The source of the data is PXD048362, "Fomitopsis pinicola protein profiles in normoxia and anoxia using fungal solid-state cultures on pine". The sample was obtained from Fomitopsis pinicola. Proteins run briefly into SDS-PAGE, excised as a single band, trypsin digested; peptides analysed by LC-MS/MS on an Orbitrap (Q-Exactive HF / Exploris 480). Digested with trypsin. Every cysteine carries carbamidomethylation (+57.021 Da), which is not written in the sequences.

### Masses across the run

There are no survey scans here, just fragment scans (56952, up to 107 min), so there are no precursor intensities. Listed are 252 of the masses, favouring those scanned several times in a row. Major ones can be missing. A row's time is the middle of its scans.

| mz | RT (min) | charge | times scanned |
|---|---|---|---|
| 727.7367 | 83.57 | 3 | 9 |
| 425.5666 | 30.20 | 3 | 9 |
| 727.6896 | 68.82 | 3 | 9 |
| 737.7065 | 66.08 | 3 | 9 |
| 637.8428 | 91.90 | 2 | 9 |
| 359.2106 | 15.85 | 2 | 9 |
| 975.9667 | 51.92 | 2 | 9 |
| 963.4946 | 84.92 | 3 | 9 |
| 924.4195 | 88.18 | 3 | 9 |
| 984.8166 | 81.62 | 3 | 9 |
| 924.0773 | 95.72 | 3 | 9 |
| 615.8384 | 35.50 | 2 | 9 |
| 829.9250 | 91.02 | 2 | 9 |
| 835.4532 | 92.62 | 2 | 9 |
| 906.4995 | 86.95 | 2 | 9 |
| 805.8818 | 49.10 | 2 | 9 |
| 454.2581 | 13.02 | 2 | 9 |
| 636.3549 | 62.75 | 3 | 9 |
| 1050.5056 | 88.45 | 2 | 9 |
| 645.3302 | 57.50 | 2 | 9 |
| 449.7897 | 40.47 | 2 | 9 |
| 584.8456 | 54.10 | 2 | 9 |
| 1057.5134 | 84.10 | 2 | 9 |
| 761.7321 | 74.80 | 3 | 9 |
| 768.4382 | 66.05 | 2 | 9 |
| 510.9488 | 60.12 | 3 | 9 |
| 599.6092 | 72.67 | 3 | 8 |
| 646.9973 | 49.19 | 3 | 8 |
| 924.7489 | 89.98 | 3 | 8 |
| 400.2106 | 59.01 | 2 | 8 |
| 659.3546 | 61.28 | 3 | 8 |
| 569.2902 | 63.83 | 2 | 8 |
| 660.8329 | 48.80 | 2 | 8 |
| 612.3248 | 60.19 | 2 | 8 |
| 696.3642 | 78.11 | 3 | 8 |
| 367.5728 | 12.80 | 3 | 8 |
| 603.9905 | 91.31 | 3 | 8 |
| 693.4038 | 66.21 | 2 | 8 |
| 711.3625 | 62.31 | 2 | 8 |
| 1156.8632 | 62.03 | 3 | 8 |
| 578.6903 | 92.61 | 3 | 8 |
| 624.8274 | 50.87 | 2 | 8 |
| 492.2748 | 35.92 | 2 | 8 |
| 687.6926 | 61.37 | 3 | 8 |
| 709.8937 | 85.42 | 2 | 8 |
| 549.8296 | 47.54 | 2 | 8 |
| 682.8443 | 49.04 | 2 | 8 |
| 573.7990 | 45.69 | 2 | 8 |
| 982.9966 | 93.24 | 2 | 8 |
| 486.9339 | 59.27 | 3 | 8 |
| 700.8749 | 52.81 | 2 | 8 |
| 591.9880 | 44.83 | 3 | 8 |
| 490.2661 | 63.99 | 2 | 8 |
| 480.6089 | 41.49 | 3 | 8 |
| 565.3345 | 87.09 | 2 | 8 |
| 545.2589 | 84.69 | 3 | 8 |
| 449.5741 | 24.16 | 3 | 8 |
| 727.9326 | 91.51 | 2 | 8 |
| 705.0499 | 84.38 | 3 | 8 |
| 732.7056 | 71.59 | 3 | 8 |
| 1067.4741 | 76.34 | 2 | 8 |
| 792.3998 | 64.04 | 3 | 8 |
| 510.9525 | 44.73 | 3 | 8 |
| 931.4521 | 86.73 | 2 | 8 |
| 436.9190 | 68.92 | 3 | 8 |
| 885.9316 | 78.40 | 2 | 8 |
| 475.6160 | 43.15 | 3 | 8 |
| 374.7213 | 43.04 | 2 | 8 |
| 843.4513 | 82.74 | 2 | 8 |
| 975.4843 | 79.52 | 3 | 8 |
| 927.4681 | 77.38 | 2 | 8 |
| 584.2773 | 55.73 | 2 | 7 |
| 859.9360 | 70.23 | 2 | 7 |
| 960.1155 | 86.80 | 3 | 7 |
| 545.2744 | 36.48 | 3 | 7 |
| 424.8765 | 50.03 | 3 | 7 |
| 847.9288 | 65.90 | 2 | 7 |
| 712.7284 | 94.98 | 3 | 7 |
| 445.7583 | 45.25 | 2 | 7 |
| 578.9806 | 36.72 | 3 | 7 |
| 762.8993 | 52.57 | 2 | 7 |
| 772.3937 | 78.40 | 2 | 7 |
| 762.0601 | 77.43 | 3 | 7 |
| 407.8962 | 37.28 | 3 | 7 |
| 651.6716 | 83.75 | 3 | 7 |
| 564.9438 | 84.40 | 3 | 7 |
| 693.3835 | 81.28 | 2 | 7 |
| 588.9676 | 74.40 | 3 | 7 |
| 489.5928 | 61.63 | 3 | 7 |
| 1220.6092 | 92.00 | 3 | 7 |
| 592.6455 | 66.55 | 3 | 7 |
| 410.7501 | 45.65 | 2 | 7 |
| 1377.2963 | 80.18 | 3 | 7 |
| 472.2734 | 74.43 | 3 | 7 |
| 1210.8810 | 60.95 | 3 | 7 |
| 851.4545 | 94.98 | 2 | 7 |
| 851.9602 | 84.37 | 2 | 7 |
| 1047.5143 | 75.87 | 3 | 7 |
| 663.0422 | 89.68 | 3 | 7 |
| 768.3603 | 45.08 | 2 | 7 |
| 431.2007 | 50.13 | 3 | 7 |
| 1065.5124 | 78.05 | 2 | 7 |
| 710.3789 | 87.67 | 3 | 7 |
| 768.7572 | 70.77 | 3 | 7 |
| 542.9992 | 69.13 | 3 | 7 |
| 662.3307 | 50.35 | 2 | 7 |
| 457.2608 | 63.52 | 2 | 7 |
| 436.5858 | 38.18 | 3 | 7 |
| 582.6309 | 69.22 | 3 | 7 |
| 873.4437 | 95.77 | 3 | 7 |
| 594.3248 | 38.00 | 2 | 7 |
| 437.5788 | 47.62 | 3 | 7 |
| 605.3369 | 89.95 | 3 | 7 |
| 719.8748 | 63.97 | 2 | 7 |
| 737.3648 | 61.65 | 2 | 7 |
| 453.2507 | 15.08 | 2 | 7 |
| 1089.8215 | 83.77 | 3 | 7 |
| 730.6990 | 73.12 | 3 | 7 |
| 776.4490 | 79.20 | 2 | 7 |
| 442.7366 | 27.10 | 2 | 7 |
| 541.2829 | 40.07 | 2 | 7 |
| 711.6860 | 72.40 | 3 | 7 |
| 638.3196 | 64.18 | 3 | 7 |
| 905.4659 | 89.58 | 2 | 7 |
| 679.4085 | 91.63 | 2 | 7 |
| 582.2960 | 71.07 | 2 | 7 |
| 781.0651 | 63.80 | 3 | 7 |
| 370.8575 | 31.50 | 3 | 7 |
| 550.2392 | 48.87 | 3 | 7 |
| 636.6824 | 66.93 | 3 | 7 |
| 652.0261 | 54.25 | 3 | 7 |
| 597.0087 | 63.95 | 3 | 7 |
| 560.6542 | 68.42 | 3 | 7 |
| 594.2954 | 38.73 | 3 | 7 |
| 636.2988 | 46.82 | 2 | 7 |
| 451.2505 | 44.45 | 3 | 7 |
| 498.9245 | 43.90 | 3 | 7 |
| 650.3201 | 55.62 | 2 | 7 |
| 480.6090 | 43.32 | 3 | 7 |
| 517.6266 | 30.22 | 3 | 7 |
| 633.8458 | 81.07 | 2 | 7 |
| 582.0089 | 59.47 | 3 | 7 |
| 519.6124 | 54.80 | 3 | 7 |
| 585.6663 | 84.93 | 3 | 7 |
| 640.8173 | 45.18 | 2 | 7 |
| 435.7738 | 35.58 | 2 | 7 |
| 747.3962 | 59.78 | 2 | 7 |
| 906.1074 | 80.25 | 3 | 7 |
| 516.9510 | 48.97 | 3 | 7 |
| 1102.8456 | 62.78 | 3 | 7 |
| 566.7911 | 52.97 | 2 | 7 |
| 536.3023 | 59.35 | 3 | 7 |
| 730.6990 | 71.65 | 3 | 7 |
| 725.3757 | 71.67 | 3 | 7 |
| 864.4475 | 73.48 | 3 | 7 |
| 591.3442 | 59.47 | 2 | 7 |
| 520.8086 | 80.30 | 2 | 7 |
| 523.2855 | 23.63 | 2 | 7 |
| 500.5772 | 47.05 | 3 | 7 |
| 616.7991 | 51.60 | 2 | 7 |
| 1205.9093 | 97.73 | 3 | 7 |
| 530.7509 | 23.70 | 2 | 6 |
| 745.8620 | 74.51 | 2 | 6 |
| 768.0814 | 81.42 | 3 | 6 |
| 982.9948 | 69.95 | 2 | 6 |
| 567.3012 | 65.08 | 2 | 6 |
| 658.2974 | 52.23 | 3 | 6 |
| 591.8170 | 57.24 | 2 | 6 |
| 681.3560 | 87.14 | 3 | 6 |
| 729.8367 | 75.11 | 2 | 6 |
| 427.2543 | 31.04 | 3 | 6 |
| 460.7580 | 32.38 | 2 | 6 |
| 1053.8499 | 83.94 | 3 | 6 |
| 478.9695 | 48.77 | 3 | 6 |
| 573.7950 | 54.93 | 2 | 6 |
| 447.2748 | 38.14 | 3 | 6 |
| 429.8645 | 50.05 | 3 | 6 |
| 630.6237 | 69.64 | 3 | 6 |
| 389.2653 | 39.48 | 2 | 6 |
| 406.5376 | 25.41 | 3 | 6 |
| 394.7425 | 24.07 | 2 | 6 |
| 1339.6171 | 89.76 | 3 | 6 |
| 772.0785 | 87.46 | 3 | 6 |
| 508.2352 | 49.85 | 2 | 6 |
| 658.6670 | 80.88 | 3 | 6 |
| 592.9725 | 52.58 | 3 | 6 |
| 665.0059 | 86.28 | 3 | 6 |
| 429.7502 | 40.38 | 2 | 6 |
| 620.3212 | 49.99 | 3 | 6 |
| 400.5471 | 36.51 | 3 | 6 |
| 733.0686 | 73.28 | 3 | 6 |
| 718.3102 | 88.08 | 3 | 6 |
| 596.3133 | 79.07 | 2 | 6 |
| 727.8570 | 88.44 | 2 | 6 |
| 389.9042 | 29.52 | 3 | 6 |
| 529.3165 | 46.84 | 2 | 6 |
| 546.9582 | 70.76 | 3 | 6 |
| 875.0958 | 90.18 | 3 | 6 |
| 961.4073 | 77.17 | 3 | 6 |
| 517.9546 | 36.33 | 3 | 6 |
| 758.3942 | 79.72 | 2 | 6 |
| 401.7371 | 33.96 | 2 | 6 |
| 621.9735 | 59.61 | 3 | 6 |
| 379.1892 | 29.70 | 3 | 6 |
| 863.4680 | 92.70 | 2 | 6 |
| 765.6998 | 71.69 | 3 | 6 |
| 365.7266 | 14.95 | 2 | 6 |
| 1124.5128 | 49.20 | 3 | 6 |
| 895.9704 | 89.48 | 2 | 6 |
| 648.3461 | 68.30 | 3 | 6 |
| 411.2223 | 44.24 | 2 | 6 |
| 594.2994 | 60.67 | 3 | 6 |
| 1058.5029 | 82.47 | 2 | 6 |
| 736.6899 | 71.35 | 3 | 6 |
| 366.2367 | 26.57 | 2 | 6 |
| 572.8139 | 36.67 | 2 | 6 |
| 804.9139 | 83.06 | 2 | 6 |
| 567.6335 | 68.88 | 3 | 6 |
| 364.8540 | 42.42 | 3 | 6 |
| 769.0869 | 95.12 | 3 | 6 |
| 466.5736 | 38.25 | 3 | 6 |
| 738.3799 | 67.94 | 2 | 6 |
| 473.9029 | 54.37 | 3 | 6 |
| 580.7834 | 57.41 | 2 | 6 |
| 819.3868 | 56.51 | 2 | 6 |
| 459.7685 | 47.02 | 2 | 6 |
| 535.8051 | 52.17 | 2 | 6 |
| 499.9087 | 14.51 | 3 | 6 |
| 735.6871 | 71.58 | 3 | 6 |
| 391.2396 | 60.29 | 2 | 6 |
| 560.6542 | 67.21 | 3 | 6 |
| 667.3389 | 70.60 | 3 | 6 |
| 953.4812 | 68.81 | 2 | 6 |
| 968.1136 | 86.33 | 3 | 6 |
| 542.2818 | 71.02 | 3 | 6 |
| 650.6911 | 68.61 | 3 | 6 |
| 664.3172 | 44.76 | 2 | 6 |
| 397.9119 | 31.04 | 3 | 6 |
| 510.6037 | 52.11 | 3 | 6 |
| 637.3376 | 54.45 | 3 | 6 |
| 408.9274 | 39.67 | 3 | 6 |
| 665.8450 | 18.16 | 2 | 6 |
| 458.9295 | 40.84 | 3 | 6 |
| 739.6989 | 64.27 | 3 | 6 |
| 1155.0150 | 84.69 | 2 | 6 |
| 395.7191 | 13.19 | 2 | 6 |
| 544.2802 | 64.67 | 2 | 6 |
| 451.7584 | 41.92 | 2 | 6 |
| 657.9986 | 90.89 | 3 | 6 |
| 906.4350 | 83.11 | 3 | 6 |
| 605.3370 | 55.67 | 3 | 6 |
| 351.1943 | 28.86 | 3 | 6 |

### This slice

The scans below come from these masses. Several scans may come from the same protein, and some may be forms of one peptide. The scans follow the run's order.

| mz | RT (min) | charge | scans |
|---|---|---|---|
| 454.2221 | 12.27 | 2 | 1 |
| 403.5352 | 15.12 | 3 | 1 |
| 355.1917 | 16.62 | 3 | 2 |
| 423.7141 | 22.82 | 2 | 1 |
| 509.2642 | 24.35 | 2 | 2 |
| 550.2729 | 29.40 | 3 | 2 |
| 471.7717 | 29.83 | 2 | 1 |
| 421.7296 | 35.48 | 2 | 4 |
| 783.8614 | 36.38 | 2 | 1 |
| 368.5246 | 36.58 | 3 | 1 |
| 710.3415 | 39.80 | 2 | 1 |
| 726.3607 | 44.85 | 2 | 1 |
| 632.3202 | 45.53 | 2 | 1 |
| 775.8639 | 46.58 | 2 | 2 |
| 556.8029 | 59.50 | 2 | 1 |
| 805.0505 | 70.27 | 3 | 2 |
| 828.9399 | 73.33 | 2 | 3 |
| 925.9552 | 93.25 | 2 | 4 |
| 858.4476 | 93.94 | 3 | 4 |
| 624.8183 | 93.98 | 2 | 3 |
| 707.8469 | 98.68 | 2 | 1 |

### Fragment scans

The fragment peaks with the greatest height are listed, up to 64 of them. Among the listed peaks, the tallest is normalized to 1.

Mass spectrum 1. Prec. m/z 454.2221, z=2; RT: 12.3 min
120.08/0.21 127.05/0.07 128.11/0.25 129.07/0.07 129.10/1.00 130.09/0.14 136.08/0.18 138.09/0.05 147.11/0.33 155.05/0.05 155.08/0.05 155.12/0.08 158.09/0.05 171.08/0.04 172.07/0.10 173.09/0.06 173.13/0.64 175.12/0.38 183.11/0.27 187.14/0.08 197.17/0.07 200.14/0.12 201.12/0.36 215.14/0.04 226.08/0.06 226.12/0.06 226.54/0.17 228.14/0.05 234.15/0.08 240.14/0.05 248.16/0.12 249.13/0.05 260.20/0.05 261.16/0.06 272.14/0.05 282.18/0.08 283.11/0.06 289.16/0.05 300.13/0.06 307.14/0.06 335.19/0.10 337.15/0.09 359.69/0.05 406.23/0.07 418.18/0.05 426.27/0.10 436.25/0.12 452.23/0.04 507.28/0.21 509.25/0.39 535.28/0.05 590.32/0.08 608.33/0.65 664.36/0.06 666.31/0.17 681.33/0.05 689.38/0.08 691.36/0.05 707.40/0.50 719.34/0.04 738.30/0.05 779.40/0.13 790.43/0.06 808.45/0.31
Suggested sequence: GNQVGYNR
Match confidence: 99%
Explained peaks:
ion	m/z
y1	175.12
y2	289.16
y3	452.23
y4	509.25
b2	172.07
b3	300.13
y1-NH3	158.09
y6-NH3	719.34
b2-NH3	155.05
b3-NH3	283.11
a3	272.14
immonium Y	136.08

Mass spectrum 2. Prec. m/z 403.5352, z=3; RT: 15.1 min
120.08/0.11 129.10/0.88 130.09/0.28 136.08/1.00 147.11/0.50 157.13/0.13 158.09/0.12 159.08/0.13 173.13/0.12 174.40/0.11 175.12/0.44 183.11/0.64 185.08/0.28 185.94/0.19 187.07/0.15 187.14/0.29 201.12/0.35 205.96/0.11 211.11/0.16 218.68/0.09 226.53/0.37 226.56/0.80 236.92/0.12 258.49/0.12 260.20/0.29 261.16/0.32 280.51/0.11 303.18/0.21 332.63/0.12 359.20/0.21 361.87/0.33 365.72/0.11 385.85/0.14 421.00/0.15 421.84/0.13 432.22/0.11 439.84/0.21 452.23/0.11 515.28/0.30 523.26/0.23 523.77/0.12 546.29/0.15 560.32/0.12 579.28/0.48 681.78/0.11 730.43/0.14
Suggested sequence: YGEEGLKEGAR
Match confidence: 99%
Explained peaks:
ion	m/z
y1	175.12
y3	303.18
y4	432.22
y5	560.32
y7	730.43
y7++	365.72
y10++	523.26
y1-NH3	158.09
immonium Y	136.08

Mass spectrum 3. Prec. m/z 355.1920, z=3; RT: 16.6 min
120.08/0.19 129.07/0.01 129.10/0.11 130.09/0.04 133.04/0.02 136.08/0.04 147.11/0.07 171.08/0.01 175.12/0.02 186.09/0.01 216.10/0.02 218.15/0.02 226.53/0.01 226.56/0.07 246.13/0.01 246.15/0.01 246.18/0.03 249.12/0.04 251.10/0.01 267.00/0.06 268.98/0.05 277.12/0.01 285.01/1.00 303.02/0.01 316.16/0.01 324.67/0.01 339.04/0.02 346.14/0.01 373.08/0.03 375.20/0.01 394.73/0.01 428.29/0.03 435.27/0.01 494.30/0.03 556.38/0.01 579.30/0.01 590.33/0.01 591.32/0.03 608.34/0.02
Suggested sequence: FEACKPIAK
Match confidence: 99%
Explained peaks:
ion	m/z
y1	147.11
y2	218.15
y4	428.29
y5	556.38
b2	277.12
y1-H2O	129.10
y1-NH3	130.09
a2	249.12
immonium F	120.08
immonium C(cam)	133.04

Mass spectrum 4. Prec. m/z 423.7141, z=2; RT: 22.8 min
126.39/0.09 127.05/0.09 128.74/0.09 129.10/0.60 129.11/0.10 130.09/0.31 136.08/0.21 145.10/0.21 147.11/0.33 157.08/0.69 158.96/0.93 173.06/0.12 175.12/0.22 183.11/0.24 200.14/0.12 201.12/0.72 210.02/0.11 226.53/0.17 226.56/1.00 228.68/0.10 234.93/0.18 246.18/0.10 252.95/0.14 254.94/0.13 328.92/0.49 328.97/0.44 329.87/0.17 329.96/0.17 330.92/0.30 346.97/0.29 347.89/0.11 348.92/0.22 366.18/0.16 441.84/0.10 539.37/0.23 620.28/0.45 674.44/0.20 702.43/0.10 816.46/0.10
Suggested sequence: no confident match

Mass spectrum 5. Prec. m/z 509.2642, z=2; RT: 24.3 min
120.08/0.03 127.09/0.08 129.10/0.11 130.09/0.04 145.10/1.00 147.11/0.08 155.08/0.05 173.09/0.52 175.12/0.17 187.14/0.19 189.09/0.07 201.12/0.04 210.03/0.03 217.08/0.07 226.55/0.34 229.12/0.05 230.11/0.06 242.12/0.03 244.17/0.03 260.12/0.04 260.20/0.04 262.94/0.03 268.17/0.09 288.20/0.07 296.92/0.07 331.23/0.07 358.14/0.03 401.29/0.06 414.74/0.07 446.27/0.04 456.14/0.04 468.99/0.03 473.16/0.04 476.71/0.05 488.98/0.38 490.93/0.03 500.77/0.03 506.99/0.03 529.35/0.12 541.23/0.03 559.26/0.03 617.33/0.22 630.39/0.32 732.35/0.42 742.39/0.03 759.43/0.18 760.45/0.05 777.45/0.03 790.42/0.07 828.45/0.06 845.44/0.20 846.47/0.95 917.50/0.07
Suggested sequence: ATLDGNDALK
Match confidence: 99%
Explained peaks:
ion	m/z
y1	147.11
y2	260.20
y3	331.23
y4	446.27
y6	617.33
y7	732.35
y8	845.44
b2	173.09
y1-H2O	129.10
y1-NH3	130.09
b2-H2O	155.08
b3-H2O	268.17
a2	145.10
int. GNDA	358.14
Apparently also in the isolation window: TASETQLIR (2+, m/z 509.78): y1 175.12, b3 260.12, y2 288.20, y3 401.29, y4 529.35, y5 630.39, y6 759.43, y7 846.47, y8 917.50

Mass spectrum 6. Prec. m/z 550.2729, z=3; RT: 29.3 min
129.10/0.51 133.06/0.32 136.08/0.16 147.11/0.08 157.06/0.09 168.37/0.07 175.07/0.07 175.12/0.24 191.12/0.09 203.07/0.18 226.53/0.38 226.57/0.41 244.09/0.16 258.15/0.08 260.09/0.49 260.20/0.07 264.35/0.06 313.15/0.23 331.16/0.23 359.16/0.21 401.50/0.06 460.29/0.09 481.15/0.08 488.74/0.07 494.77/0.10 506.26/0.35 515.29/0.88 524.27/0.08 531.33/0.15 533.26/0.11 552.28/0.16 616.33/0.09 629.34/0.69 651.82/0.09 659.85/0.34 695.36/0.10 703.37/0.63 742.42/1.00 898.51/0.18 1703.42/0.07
Suggested sequence: DQSSKDRWDAALTR
Match confidence: 99%
Explained peaks:
ion	m/z
y1	175.12
y4	460.29
y5	531.33
y8++	494.77
y9++	552.28
y10++	616.33
y11++	659.85
y12++	703.37
b2	244.09
y2-H2O	258.15
int. SKD-H2O	313.15
int. SKD	331.16
Apparently also in the isolation window: SDGVLNPSGVR (2+, m/z 550.79): b2 203.07, b3 260.09, b4 359.16, y5 515.29, y6 629.34, y7 742.42, y9 898.51

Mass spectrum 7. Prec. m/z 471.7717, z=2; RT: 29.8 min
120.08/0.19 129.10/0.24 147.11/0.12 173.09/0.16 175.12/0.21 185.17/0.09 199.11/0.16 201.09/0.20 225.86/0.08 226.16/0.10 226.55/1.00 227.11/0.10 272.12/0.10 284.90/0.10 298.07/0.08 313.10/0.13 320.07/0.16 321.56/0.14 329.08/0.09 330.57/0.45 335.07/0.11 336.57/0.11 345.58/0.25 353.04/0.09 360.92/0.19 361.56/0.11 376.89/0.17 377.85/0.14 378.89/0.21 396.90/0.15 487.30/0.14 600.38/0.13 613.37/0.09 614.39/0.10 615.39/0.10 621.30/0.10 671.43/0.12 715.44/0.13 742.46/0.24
Suggested sequence: AEAAIAQLR
Match confidence: 99%
Explained peaks:
ion	m/z
y1	175.12
y4	487.30
y5	600.38
y7	742.46
b2	201.09
b3	272.12
a2	173.09

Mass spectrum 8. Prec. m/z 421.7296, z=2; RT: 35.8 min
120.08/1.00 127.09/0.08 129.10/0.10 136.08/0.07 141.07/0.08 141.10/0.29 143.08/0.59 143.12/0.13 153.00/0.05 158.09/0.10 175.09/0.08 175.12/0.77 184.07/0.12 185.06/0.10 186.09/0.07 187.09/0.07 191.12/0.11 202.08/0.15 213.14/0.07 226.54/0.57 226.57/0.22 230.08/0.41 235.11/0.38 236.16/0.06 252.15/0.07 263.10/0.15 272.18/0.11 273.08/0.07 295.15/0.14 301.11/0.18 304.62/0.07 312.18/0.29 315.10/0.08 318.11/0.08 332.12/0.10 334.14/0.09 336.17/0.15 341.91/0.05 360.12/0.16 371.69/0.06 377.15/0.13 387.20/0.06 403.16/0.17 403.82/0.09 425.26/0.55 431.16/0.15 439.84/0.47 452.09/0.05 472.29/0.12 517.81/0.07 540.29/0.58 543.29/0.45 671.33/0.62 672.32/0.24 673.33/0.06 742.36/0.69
Suggested sequence: none found

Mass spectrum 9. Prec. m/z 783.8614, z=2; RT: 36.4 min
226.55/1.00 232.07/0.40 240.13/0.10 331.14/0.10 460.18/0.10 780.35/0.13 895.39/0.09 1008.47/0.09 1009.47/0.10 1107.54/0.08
Suggested sequence: ACVEVIDNDGVM(+15.99)TK
Match confidence: 90%
Explained peaks:
ion	m/z
y7	780.35
y8	895.39
y9	1008.47
y10	1107.54
b2	232.07
b3	331.14
b4	460.18
y9 isotope	1009.47

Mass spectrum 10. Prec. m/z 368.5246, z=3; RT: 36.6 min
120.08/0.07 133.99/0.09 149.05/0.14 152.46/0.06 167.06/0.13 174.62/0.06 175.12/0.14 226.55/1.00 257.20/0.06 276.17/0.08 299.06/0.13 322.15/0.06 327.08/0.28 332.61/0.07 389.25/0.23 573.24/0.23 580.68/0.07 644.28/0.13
Suggested sequence: DRWDAALTR
Match confidence: 99%
Explained peaks:
ion	m/z
y1	175.12
y2	276.17
y3	389.25
b4	573.24
b5	644.28

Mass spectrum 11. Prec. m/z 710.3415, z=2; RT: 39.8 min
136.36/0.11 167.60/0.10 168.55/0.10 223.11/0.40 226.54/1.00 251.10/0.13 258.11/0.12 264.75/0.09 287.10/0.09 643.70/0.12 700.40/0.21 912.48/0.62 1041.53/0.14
Suggested sequence: SYQEPDSPLVER
Match confidence: 90%
Explained peaks:
ion	m/z
y6	700.40
y8	912.48
y9	1041.53
b2	251.10
a2	223.11
int. QE	258.11

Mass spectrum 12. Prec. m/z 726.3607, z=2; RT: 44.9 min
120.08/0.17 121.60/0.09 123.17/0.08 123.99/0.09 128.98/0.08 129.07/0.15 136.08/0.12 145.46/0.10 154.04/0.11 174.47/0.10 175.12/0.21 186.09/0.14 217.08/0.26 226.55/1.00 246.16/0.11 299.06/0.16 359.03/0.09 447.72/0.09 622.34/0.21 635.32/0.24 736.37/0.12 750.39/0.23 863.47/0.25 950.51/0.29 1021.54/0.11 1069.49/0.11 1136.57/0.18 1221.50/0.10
Suggested sequence: TDVDASLQGGVYAR
Match confidence: 99%
Explained peaks:
ion	m/z
y1	175.12
y2	246.16
y6	622.34
y7	750.39
y8	863.47
y9	950.51
y10	1021.54
y11	1136.57
b2	217.08
immonium Y	136.08

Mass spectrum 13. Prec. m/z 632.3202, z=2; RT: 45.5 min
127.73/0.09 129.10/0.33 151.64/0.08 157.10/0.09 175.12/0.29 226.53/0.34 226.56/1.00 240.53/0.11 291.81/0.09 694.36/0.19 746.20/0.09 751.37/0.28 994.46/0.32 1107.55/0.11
Suggested sequence: GVLNEGGLYGER
Match confidence: 90%
Explained peaks:
ion	m/z
y1	175.12
y6	694.36
y7	751.37
y9	994.46
y10	1107.55
b2	157.10
a2	129.10

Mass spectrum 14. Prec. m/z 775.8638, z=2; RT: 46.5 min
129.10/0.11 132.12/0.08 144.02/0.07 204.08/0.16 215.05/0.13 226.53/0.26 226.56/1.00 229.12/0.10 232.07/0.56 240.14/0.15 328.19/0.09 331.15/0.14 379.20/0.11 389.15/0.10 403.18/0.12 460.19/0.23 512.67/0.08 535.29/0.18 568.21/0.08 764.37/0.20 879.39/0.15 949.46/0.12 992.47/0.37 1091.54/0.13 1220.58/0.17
Compared with scan 9, the neutral mass is about 16.00 Da lighter. The peaks in common include scan 9's b2, b3 and b4. Moved by the same mass: scan 9's y8 to 879.39, y9 to 992.47, y10 to 1091.54.
Suggested sequence: ACVEVIDNDGVMTK
Match confidence: 99%
Explained peaks:
ion	m/z
y3	379.20
y5	535.29
y8	879.39
y9	992.47
y10	1091.54
y11	1220.58
b2	232.07
b3	331.15
b4	460.19
y1-H2O	129.10
a2	204.08
int. VE	229.12
int. VEV	328.19

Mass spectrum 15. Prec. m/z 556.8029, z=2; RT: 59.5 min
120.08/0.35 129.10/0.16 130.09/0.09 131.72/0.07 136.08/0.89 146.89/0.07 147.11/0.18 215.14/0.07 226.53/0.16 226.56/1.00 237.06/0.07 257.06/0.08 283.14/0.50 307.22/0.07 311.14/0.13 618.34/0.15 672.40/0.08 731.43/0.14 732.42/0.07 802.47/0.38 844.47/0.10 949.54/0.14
Suggested sequence: not identified

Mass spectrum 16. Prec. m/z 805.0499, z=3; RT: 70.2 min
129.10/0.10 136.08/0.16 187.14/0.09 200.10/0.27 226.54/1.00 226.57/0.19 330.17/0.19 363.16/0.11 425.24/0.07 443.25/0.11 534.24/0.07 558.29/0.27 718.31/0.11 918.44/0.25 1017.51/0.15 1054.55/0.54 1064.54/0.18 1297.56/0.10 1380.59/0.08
Suggested sequence: AQYAELQSAGYDVVLSCPAENK
Match confidence: 90%
Explained peaks:
ion	m/z
y5	558.29
y6	718.31
y8	918.44
y9	1017.51
b2	200.10
b3	363.16
b12	1297.56
y1-H2O	129.10
immonium Y	136.08

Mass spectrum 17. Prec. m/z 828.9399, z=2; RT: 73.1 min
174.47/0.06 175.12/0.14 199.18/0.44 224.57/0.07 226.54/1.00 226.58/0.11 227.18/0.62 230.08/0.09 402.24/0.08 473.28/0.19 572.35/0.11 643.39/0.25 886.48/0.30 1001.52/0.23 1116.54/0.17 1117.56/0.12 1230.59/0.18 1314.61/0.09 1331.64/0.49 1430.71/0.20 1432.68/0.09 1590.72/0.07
Suggested sequence: ILVTNDDGWAVANIR
Match confidence: 99%
Explained peaks:
ion	m/z
y1	175.12
y3	402.24
y4	473.28
y5	572.35
y6	643.39
y8	886.48
y9	1001.52
y10	1116.54
y11	1230.59
y12	1331.64
y13	1430.71
b2	227.18
y12-NH3	1314.61
a2	199.18
int. ND	230.08

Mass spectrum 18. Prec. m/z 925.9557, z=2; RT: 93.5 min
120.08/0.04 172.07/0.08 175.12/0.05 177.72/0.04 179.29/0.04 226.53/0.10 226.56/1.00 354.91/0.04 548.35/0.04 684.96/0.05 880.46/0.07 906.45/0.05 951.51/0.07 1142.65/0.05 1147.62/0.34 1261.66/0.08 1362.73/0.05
Suggested sequence: GNETSTNPVASIFAWTR
Match confidence: 90%
Explained peaks:
ion	m/z
y1	175.12
y7	880.46
y8	951.51
y10	1147.62
y11	1261.66
y12	1362.73
b2	172.07
immonium F	120.08

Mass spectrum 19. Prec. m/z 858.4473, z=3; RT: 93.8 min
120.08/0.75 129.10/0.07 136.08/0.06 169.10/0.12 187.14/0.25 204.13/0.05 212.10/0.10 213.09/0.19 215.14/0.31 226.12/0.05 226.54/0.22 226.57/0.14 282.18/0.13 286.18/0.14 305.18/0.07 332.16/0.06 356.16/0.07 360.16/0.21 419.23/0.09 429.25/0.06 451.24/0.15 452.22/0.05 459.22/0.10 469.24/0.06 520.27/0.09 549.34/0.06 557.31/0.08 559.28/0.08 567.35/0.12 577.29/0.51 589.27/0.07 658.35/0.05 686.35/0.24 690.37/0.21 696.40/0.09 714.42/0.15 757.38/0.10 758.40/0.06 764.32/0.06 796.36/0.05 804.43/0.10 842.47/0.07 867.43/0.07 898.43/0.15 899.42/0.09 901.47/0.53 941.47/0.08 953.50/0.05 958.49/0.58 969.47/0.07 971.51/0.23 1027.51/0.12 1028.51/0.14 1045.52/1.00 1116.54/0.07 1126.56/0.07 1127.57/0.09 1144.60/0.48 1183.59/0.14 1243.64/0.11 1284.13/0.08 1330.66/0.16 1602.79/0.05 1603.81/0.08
Suggested sequence: TLAPALFGAEPDFVVSGPNIGTNTGK
Match confidence: 99%
Explained peaks:
ion	m/z
y2	204.13
y3	305.18
y4	419.23
y5	520.27
y6	577.29
y7	690.37
y8	804.43
y9	901.47
y9++	451.24
y10	958.49
y11	1045.52
y12	1144.60
y16	1602.79
b2	215.14
b3	286.18
b6	567.35
b7	714.42
b9	842.47
b10	971.51
b12	1183.59
b13	1330.66
y1-H2O	129.10
y6-H2O	559.28
y10-NH3	941.47
y11-H2O	1027.51
y11-NH3	1028.51
y12-NH3	1127.57
b6-H2O	549.34
b7-H2O	696.40
b10-H2O	953.50
a2	187.14
int. AP	169.10
int. PN	212.10
int. PD	213.09
int. LAP	282.18
int. SGPN	356.16
int. PDF	360.16
int. PALF	429.25
int. PDFV	459.22
int. PALFGA	557.31
immonium F	120.08

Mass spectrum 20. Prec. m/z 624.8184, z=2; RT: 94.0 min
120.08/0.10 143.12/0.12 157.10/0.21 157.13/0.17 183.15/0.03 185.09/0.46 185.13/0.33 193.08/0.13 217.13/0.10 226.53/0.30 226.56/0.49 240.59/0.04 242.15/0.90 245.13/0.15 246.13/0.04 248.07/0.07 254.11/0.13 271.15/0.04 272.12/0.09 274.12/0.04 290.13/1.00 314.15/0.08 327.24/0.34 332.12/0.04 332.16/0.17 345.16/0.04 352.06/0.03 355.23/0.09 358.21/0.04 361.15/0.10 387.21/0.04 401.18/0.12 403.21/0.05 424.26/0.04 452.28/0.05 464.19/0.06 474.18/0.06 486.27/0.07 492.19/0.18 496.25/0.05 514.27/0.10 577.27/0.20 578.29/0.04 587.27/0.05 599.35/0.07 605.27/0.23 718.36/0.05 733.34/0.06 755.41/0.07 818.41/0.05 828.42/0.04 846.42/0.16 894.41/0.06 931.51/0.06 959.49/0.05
Suggested sequence: LAGLPFSCLPSS
Match confidence: 99%
Explained peaks:
ion	m/z
y2	193.08
y3	290.13
y4	403.21
y8	894.41
b2	185.13
b3	242.15
b4	355.23
b5	452.28
b6	599.35
b8	846.42
b9	959.49
y3-H2O	272.12
a2	157.13
a4	327.24
a9	931.51
int. PS-CO	157.10
int. PS	185.09
int. PF-CO	217.13
int. PF	245.13
int. SC	248.07
int. PFS	332.16
int. LPF	358.21
int. SCL	361.15
int. PFSCL	605.27
immonium F	120.08

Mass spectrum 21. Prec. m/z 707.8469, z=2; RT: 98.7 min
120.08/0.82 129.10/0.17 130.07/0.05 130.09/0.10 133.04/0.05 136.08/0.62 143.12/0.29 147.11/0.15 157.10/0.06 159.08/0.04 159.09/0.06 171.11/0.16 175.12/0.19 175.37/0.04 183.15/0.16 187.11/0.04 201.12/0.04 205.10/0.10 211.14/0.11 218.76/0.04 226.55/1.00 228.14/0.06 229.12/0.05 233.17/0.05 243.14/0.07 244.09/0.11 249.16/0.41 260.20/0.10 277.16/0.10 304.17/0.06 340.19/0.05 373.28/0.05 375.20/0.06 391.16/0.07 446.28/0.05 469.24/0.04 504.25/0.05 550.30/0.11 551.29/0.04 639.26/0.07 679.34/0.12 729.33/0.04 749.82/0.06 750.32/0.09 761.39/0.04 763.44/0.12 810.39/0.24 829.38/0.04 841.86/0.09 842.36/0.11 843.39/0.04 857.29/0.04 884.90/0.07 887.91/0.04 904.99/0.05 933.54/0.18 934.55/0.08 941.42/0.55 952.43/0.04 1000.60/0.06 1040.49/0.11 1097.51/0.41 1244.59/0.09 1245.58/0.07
Suggested sequence: GLFGVMMEVFER
Match confidence: 99%
Explained peaks:
ion	m/z
y1	175.12
y2	304.17
y4	550.30
y5	679.34
y6	810.39
y7	941.42
y8	1040.49
y9	1097.51
y10	1244.59
b2	171.11
b4	375.20
a2	143.12
immonium F	120.08

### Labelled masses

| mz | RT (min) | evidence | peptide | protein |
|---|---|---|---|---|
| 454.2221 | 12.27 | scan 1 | GNQVGYNR | Macrofage activating glycoprotein (S8FPK8) |
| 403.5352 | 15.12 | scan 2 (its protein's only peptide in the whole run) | YGEEGLKEGAR | DnaJ-domain-containing protein (S8DLY2) (rests on one peptide) |
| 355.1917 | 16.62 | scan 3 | FEACKPIAK | Uncharacterized protein (S8E9S0) |
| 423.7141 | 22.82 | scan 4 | unlabelled | - |
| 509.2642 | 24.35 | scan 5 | ATLDGNDALK | Isocitrate dehydrogenase [NADP] (S8EIW0) |
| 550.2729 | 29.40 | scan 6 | DQSSKDRWDAALTR | Dienelactone hydrolase domain-containing protein (S8FST8) |
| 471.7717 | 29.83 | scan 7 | AEAAIAQLR | NAD-binding protein (S8DU23) |
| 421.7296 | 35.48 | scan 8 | unlabelled | - |
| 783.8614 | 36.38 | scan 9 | ACVEVIDNDGVM(+15.99)TK | Isocitrate dehydrogenase [NADP] (S8EIW0) |
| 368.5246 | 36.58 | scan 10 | DRWDAALTR | Dienelactone hydrolase domain-containing protein (S8FST8) |
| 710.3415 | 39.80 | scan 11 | SYQEPDSPLVER | Uncharacterized protein (S8E9S0) |
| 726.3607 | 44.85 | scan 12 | TDVDASLQGGVYAR | Survival protein SurE-like phosphatase/nucleotidase domain-containing protein (S8FP20) |
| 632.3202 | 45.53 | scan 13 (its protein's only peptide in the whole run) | GVLNEGGLYGER | beta-galactosidase (A0A165QID5) (rests on one peptide) |
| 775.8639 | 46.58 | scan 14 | ACVEVIDNDGVMTK | Isocitrate dehydrogenase [NADP] (S8EIW0) |
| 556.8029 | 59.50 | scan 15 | unlabelled | - |
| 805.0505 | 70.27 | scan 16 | AQYAELQSAGYDVVLSCPAENK | Survival protein SurE-like phosphatase/nucleotidase domain-containing protein (S8FP20) |
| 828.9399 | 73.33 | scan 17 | ILVTNDDGWAVANIR | Survival protein SurE-like phosphatase/nucleotidase domain-containing protein (S8FP20) |
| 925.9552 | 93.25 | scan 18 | GNETSTNPVASIFAWTR | Isocitrate dehydrogenase [NADP] (S8EIW0) |
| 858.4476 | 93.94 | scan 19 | TLAPALFGAEPDFVVSGPNIGTNTGK | Survival protein SurE-like phosphatase/nucleotidase domain-containing protein (S8FP20) |
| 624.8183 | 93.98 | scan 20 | LAGLPFSCLPSS | Survival protein SurE-like phosphatase/nucleotidase domain-containing protein (S8FP20) |
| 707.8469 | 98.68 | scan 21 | GLFGVMMEVFER | Dienelactone hydrolase domain-containing protein (S8FST8) |

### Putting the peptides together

- Scans 3 and 11: 2 peptides of Uncharacterized protein (FOMPIDRAFT_1036173, S8E9S0, Fomitopsis schrenkii). These scans cover residues 177-185 and 315-326 of its 341 residues.
- Scans 5, 9, 14 and 18: 3 peptides of Isocitrate dehydrogenase [NADP] (FOMPIDRAFT_1022528, S8EIW0, Fomitopsis schrenkii). These scans cover residues 304-320, 326-335 and 344-357 of its 397 residues.
- Scans 6, 10 and 21: 3 peptides of Dienelactone hydrolase domain-containing protein (FOMPIDRAFT_154233, S8FST8, Fomitopsis schrenkii). These scans cover residues 230-255 of its 275 residues.
- Scans 12, 16, 17, 19 and 20: 5 peptides of Survival protein SurE-like phosphatase/nucleotidase domain-containing protein (FOMPIDRAFT_1016764, S8FP20, Fomitopsis schrenkii). These scans cover residues 24-60, 115-140 and 282-307 of its 307 residues.